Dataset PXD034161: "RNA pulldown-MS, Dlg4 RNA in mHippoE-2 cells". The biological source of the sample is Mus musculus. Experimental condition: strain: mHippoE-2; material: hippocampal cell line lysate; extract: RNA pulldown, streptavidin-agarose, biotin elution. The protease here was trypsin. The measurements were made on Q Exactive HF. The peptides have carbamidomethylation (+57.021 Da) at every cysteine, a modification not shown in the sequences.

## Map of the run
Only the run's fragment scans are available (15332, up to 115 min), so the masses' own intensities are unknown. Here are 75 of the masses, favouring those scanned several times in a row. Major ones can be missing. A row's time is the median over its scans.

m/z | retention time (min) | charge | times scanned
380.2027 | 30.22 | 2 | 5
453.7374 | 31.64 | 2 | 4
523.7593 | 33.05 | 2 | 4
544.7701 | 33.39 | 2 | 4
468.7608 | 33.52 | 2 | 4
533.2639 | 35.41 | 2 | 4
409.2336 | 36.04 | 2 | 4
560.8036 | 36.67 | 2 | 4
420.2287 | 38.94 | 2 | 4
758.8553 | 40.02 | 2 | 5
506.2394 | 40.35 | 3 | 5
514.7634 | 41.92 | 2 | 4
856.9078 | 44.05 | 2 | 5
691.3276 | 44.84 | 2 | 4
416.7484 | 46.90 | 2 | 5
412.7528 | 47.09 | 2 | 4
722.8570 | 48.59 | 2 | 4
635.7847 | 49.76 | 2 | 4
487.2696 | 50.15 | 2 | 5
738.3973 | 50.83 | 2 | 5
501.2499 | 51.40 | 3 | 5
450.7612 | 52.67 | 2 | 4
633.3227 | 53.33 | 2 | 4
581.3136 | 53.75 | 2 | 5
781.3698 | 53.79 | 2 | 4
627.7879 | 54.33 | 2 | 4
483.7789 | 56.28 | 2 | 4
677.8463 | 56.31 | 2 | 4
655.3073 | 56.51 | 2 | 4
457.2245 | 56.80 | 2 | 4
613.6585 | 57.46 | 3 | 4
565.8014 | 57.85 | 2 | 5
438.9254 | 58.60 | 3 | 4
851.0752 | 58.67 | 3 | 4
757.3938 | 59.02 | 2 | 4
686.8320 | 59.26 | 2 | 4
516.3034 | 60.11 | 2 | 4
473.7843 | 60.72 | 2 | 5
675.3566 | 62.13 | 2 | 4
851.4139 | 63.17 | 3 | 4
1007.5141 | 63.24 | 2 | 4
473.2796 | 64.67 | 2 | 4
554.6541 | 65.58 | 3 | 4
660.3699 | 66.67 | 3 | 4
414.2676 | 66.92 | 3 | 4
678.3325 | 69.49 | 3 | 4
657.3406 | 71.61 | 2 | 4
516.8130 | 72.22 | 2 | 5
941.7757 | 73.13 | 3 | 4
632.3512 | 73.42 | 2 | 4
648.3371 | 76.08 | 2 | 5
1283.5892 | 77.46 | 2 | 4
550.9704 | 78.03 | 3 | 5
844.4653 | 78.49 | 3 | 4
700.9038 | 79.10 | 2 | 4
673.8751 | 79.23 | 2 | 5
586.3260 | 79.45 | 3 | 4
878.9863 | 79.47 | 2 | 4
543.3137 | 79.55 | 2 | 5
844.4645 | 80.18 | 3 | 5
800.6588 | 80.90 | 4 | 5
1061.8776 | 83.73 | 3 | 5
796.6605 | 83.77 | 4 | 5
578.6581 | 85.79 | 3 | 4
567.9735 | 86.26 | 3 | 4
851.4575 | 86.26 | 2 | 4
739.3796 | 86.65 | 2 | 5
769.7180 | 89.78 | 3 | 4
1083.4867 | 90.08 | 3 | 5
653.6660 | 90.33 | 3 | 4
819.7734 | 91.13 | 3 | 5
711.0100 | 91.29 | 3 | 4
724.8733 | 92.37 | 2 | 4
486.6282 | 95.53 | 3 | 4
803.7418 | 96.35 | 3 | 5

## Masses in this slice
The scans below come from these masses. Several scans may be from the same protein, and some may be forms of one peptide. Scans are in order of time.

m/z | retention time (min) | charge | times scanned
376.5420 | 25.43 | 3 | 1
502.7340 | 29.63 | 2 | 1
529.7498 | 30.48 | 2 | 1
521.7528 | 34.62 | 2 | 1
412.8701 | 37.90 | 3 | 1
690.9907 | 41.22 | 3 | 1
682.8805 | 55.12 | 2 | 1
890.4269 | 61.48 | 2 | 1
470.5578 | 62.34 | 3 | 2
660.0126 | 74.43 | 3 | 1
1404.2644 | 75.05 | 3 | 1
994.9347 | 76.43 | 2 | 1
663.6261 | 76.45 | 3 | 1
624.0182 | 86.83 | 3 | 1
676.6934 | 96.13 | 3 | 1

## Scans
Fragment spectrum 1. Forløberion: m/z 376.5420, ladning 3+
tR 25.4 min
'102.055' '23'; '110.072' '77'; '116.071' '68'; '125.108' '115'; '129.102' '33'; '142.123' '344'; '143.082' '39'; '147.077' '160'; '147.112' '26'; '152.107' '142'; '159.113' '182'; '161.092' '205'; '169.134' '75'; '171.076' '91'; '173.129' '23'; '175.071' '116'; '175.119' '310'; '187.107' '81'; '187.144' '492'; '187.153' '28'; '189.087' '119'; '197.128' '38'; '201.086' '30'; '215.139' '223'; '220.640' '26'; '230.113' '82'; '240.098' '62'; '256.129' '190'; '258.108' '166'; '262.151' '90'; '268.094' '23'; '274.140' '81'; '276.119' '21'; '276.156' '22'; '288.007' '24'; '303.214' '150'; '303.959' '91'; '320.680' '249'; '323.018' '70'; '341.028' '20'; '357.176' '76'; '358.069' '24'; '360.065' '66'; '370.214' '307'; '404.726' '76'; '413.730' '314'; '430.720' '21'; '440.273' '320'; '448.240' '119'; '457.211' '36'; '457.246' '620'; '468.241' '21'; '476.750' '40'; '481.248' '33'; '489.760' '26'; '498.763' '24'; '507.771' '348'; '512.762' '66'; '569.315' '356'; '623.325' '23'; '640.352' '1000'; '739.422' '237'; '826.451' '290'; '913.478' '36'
Assignments:
175.119  y1 +R
303.214  y2 +K
440.273  y3 +H
220.640  y3²⁺
569.315  y4 +E
640.352  y5 +A
320.680  y5²⁺
739.422  y6 +V
370.214  y6²⁺
826.451  y7 +S
413.730  y7²⁺
913.478  y8 +S
457.246  y8²⁺
507.771  y9²⁺ +T
215.139  b2 +LT
276.156  y4-H2O²⁺
623.325  y5-NH3
404.726  y7-H2O²⁺
448.240  y8-H2O²⁺
498.763  y9-H2O²⁺
197.128  b2-H2O
187.144  a2
147.077  internal SS-CO
159.113  internal SV-CO
161.092  internal TS-CO
171.076  internal TS-H2O
175.071  internal SS
187.107  internal SV
189.087  internal TS
201.086  internal AE
256.129  internal SSV-H2O
258.108  internal TSS-H2O
274.140  internal SSV
276.119  internal TSS
102.055  Imm-E
110.072  Imm-H
Possible sequences: {"LTSSVAEHKR": "probable, 90%"}
Protein: Supervillin (Svil, Q8K4L3)

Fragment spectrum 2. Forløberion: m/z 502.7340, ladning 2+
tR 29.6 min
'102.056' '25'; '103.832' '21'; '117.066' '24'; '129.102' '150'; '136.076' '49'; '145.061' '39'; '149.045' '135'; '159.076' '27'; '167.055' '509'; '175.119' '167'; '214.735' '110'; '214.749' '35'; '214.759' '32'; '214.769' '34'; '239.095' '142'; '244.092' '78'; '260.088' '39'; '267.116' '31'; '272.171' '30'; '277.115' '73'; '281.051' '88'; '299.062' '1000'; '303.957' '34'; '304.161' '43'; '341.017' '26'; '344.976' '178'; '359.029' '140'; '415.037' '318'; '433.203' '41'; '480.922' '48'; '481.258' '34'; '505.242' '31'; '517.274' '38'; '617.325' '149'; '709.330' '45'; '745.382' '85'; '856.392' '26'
Assignments:
175.119  y1 +R
304.161  y2 +E
433.203  y3 +E
617.325  y5 +LA
745.382  y6 +Q
145.061  b2 +SG
260.088  b3 +D
117.066  a2
102.056  Imm-E
Possible sequences: {"SGDQLAEER": "probable, 90%"}
Protein: Arginine vasopressin-induced protein 1 (Avpi1, Q9D7H4)

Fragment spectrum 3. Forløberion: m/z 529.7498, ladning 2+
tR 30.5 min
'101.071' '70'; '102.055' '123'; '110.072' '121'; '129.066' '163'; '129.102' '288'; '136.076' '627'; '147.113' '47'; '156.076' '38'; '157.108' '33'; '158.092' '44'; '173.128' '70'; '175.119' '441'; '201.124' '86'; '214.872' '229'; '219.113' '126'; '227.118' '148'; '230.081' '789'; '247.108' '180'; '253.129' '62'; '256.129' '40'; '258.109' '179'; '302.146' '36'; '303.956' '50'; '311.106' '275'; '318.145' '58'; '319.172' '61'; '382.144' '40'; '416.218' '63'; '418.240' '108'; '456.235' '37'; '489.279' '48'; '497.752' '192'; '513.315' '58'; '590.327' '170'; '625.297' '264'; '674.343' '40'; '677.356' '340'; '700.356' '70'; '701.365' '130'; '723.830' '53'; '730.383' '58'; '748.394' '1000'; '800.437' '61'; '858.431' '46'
Assignments:
175.119  y1 +R
319.172  y3 +GS
418.240  y4 +V
489.279  y5 +A
590.327  y6 +T
677.356  y7 +S
748.394  y8 +A
311.106  b2 +YM[Oxidation]
382.144  b3 +A
157.108  y1-H2O
158.092  y1-NH3
302.146  y3-NH3
730.383  y8-H2O
247.108  b2-CH4SO
318.145  b3-CH4SO
497.752  prec-CH4SO²⁺
136.076  Imm-Y
Possible sequences: {"YM[Oxidation]ASTAVGSR": "confident, 99%"}
Protein: Supervillin (Svil, Q8K4L3)

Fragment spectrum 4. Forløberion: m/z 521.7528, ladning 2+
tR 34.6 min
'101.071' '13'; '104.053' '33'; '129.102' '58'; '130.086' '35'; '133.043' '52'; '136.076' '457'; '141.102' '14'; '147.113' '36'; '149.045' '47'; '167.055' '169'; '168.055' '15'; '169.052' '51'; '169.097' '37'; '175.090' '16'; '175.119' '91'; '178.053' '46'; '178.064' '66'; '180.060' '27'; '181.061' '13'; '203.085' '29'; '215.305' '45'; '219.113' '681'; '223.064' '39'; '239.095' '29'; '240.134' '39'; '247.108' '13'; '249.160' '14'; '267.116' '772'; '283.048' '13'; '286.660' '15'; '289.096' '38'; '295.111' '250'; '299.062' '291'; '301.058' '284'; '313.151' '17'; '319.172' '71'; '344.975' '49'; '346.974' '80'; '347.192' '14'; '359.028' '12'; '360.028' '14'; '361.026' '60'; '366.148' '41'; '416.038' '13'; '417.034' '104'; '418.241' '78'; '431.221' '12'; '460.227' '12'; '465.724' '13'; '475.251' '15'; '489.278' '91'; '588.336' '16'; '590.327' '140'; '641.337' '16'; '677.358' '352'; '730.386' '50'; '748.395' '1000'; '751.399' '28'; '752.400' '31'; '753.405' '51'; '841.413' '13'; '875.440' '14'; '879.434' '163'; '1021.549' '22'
Compared with scan 3, the neutral mass is about 15.99 Da lighter. Recurring here: scan 3's y1, y3, y4, y5, y6, y7 and y8. Moved by the same mass: scan 3's b2 to 295.111, b3 to 366.148.
Assignments:
175.119  y1 +R
319.172  y3 +GS
418.241  y4 +V
489.278  y5 +A
590.327  y6 +T
677.358  y7 +S
748.395  y8 +A
879.434  y9 +M
295.111  b2 +YM
366.148  b3 +A
286.660  y6-H2O²⁺
730.386  y8-H2O
267.116  a2
175.090  internal MA-CO
203.085  internal MA
104.053  Imm-M
136.076  Imm-Y
Possible sequences: {"YMASTAVGSR": "confident, 99%"}
Protein: Supervillin (Svil, Q8K4L3)
Likely interfering peptide: CQYLQAEK (2+, m/z 520.25): y1 147.113, b2 289.096, y3 347.192, y4 475.251, y5 588.336, y6 751.399

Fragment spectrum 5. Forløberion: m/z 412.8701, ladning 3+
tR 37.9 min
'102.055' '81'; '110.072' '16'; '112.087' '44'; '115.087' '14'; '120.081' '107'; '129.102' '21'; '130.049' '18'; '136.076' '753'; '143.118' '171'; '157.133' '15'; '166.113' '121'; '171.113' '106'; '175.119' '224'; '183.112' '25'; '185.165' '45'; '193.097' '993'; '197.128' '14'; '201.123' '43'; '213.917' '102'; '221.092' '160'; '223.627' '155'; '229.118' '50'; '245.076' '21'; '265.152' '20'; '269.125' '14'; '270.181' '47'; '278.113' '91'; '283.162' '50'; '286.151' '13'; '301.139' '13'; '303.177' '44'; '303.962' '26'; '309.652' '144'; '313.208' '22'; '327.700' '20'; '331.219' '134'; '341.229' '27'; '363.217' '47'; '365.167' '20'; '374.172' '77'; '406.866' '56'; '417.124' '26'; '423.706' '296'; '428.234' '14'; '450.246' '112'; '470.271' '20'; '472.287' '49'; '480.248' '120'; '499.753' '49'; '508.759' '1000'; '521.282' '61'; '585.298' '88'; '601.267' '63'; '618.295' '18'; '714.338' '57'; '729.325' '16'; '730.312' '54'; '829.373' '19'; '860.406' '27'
Assignments:
175.119  y1 +R
331.219  y2 +R
166.113  y2²⁺
223.627  y3²⁺ +D
618.295  y5 +GD
309.652  y5²⁺
374.172  y6²⁺ +E
423.706  y7²⁺ +V
480.248  y8²⁺ +L
508.759  y9²⁺ +G
221.092  b2 +GY
278.113  b3 +G
313.208  y2-H2O
428.234  y3-H2O
601.267  y5-NH3
301.139  y5-NH3²⁺
729.325  y6-H2O
730.312  y6-NH3
365.167  y6-H2O²⁺
829.373  y7-NH3
499.753  y9-H2O²⁺
193.097  a2
406.866  prec-H2O³⁺
143.118  internal GL-CO
171.113  internal GL
201.123  internal VE-CO
229.118  internal VE
270.181  internal GLV
417.124  internal EGDD
102.055  Imm-E
112.087  Imm-R-NH3
136.076  Imm-Y
Possible sequences: {"GYGLVEGDDRR": "confident, 99%"}
Protein: Supervillin (Svil, Q8K4L3)
Likely interfering peptide: RLAEDEAFQR (3+, m/z 412.21): y2 303.177, b3 341.229, y3 450.246, b4 470.271, y4 521.282, b5 585.298, b6 714.338

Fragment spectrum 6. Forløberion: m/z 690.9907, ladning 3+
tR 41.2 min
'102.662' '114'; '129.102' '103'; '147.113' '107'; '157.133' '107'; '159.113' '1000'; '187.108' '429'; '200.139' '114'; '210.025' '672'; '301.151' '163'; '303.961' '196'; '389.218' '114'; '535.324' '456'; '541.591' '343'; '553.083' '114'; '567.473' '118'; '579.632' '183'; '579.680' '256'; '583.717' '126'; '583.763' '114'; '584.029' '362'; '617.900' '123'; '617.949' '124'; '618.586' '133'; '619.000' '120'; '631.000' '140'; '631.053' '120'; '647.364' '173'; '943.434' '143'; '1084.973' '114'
Assignments:
147.113  y1 +K
535.324  y4 +PYK
187.108  b2 +SV
301.151  b3 +N
129.102  y1-H2O
159.113  a2
389.218  internal PYK
Possible sequences: {"SVNLM[Oxidation]EQNSNNSAMPYKK": "unlikely, 35%", "SVNLMEQNSNNSAM[Oxidation]PYKK": "unlikely, 25%"}
The peaks do not settle the modification site.
Protein: Supervillin (Svil, Q8K4L3), if the peptide is right

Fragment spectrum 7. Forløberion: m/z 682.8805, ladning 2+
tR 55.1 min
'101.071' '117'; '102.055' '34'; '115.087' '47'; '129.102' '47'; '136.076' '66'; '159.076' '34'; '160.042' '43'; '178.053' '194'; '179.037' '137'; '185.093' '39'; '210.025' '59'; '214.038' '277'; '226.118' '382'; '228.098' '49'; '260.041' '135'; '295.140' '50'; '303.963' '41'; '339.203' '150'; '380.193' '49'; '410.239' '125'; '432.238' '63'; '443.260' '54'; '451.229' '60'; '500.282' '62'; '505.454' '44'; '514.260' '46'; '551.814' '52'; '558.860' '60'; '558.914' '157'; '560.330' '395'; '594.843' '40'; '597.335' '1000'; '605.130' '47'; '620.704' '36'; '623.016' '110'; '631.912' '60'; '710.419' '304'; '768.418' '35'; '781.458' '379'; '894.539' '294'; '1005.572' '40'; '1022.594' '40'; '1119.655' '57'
Assignments:
443.260  y4
500.282  y5 +G
597.335  y6 +P
710.419  y7 +L
781.458  y8 +A
894.539  y9 +L
1022.594  y10 +Q
1119.655  y11 +P
560.330  y11²⁺
159.076  b2 +AS
768.418  b8
129.102  y1-H2O
1005.572  y10-NH3
551.814  y11-NH3²⁺
594.843  y12-H2O²⁺
228.098  b3-H2O
185.093  internal SP
226.118  internal PQ
339.203  internal PQL
380.193  internal PGPQ
410.239  internal PQLA
451.229  internal PGPQA
101.071  Imm-Q
Possible sequences: {"ASSPQLALPGPQAK": "confident, 99%"}
Protein: Enkurin domain-containing protein 1 (Enkd1, Q7TSV9)

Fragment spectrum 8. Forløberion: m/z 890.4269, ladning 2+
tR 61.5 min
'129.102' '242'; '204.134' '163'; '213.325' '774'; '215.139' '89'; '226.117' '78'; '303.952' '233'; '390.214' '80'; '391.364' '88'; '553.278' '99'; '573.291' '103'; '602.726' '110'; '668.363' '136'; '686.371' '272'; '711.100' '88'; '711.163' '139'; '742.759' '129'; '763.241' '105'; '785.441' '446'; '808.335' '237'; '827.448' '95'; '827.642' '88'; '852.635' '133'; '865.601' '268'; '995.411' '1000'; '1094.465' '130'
Assignments:
204.134  y2 +GK
390.214  y3 +W
553.278  y4 +Y
995.411  y8
215.139  b2 +LT
573.291  b5 +DDK
686.371  b6 +L
785.441  b7 +V
129.102  y1-H2O
668.363  b6-H2O
Possible sequences: {"LTDDKLVPDDDYWGK": "confident, 99%"}
Protein: Supervillin (Svil, Q8K4L3)

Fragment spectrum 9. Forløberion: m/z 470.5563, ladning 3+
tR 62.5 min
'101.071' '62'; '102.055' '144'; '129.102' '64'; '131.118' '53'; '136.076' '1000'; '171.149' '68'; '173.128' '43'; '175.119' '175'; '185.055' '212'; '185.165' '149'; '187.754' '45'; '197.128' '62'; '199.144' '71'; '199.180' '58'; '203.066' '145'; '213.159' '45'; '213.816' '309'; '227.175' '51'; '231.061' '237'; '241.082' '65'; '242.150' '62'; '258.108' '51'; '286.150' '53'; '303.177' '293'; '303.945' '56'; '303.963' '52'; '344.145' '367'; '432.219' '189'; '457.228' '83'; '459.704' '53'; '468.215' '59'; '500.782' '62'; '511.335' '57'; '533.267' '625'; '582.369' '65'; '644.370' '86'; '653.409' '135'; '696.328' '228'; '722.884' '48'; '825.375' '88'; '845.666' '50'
Assignments:
175.119  y1 +R
303.177  y2 +Q
432.219  y3 +E
533.267  y4 +T
696.328  y5 +Y
825.375  y6 +E
231.061  b2 +DD
344.145  b3 +L
457.228  b4 +L
286.150  y2-NH3
468.215  y7-H2O²⁺
203.066  a2
199.180  internal LL-CO
227.175  internal LL
242.150  internal LQ
258.108  internal QE
101.071  Imm-Q
102.055  Imm-E
136.076  Imm-Y
Possible sequences: {"DDLLQEYTEQR": "confident, 99%"}
Protein: Supervillin (Svil, Q8K4L3)

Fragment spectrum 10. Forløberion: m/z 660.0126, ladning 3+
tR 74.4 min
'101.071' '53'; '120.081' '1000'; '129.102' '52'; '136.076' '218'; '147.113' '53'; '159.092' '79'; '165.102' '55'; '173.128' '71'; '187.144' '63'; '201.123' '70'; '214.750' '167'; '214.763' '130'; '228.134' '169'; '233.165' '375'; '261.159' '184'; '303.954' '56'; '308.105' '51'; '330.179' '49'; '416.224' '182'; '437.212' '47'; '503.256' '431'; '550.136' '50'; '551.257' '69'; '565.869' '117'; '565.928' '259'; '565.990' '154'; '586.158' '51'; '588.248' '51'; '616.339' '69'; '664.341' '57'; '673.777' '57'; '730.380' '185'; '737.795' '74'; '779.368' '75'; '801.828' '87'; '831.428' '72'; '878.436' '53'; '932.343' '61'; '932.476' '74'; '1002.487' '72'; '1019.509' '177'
Assignments:
416.224  y4
503.256  y5 +S
616.339  y6 +L
730.380  y7 +N
831.428  y8 +T
932.476  y9 +T
1019.509  y10 +S
261.159  b2 +LF
1002.487  y10-NH3
330.179  b3-H2O
233.165  a2
173.128  internal SL-CO
201.123  internal SL
228.134  internal NL
120.081  Imm-F
Possible sequences: {"LFSLSNPSLSTTNLSGPSR": "probable, 90%"}
Protein: CREB-regulated transcription coactivator 3 (Crtc3, Q91X84)

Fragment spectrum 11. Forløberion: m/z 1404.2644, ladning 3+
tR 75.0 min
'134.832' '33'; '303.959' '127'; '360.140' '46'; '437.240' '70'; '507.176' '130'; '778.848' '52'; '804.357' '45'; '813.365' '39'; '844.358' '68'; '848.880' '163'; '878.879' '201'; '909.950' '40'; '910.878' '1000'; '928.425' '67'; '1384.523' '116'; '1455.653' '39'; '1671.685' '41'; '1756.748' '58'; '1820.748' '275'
Assignments:
1384.523  y12
1820.748  y16
910.878  y16²⁺
928.425  b9
1455.653  b14
1756.748  y16-CH4SO
878.879  y16-CH4SO²⁺
360.140  internal TEE
437.240  internal PPLE
507.176  internal TEEM[Oxidation]
Possible sequences: {"LGLGIDEDDPTVDDTSAAVTEEM[Oxidation]PPLEGDDDTSRM[Oxidation]EEVD": "possible, 60%"}
Protein: Heat shock protein HSP 90-alpha (Hsp90aa1, P07901), if the peptide is right

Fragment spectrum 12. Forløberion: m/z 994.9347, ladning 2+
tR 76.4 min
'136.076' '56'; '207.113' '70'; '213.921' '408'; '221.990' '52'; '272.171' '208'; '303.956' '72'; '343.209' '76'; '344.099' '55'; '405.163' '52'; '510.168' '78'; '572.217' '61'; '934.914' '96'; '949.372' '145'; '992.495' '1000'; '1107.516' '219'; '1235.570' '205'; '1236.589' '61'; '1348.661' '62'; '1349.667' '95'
Assignments:
272.171  y2 +PR
343.209  y3 +A
992.495  y9
1107.516  y10 +D
1235.570  y11 +Q
1348.661  y12 +L
510.168  b4
207.113  a2
405.163  internal CML
136.076  Imm-Y
1349.667  y12 M+1
Possible sequences: {"AYDCMLQDPGSFNFAPR": "probable, 90%"}
Protein: Supervillin (Svil, Q8K4L3)

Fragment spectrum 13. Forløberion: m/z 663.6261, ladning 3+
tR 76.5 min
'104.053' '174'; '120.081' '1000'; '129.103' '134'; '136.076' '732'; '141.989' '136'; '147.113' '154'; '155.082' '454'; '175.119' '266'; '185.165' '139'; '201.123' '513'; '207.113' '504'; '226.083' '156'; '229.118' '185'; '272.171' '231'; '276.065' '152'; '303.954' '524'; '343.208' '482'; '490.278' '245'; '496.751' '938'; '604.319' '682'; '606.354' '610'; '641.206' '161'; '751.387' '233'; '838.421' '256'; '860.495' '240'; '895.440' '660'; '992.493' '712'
The same neutral mass as scan 12, at another charge and at about the same time. The peaks in common include that scan's y2, y3 and y9.
Assignments:
175.119  y1 +R
272.171  y2 +P
343.208  y3 +A
490.278  y4 +F
604.319  y5 +N
751.387  y6 +F
838.421  y7 +S
895.440  y8 +G
992.493  y9 +P
496.751  y9²⁺
641.206  b5
207.113  a2
155.082  internal PG
276.065  internal DC
104.053  Imm-M
120.081  Imm-F
136.076  Imm-Y
Possible sequences: {"AYDCMLQDPGSFNFAPR": "confident, 99%"}
Protein: Supervillin (Svil, Q8K4L3)

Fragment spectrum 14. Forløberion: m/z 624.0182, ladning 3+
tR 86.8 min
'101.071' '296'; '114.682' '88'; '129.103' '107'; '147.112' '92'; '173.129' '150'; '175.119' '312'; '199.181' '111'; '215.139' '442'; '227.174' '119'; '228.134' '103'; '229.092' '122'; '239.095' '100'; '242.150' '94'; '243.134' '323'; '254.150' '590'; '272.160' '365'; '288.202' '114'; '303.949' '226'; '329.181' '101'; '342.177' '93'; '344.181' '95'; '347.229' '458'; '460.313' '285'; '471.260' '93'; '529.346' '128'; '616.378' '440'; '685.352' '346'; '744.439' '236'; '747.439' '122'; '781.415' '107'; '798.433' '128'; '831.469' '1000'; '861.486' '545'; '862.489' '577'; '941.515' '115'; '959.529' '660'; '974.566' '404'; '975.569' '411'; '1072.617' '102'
Assignments:
175.119  y1 +R
288.202  y2 +L
529.346  y4 +QL
616.378  y5 +S
744.439  y6 +Q
831.469  y7 +S
959.529  y8 +Q
1072.617  y9 +L
243.134  b2 +LE
344.181  b3 +T
685.352  b6 +LNN
798.433  b7 +L
941.515  y8-H2O
471.260  y8-H2O²⁺
781.415  b7-NH3
215.139  a2
199.181  internal LL-CO
227.174  internal LL
228.134  internal LN
229.092  internal NN
242.150  internal LQ
329.181  internal TLN
342.177  internal LNN
101.071  Imm-Q
Possible sequences: {"LETLNNLLQSQSQLLR": "confident, 99%"}
Protein: Enkurin domain-containing protein 1 (Enkd1, Q7TSV9)

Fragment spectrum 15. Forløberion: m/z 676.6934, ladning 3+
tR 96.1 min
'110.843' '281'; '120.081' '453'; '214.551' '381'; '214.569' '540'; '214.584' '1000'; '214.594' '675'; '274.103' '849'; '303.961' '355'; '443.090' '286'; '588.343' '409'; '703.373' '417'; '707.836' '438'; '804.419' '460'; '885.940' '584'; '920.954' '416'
Assignments:
588.343  y5
703.373  y6 +D
804.419  y7 +T
274.103  b3 +SAD
Possible sequences: {"SADLLGLDPTQLTDALTQR": "possible, 60%"}
Protein: Unconventional myosin-X (Myo10, F8VQB6), if the peptide is right

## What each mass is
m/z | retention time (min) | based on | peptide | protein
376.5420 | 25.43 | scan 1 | LTSSVAEHKR | Svil
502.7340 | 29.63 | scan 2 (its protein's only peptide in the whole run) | SGDQLAEER | Avpi1 (rests on one peptide)
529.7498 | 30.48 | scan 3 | YM[Oxidation]ASTAVGSR | Svil
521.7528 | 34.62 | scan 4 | YMASTAVGSR | Svil
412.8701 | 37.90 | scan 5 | GYGLVEGDDRR | Svil
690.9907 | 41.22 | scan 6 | SVNLM[Oxidation]EQNSNNSAMPYKK (only a guess) | Svil, if the peptide is right
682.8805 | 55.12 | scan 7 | ASSPQLALPGPQAK | Enkd1
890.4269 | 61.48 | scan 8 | LTDDKLVPDDDYWGK | Svil
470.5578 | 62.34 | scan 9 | DDLLQEYTEQR | Svil
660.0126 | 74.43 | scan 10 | LFSLSNPSLSTTNLSGPSR | Crtc3
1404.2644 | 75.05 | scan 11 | LGLGIDEDDPTVDDTSAAVTEEM[Oxidation]PPLEGDDDTSRM[Oxidation]EEVD (uncertain) | Hsp90aa1, if the peptide is right
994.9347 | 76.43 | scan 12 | AYDCMLQDPGSFNFAPR | Svil
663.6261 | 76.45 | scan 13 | AYDCMLQDPGSFNFAPR | Svil
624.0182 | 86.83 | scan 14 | LETLNNLLQSQSQLLR | Enkd1
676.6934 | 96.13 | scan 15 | SADLLGLDPTQLTDALTQR (uncertain) | Myo10, if the peptide is right

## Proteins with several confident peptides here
- Scans 1, 3, 4, 5, 8, 9, 12 and 13: 6 peptides of Supervillin (Svil, Q8K4L3). These scans cover residues 1297-1306, 1328-1338, 1524-1538, 1691-1701, 1743-1752 and 1942-1958 of its 2170 residues. Scan 6 may belong here too.
- Scans 7 and 14: 2 peptides of Enkurin domain-containing protein 1 (Enkd1, Q7TSV9). These scans cover residues 180-193 and 285-300 of its 346 residues.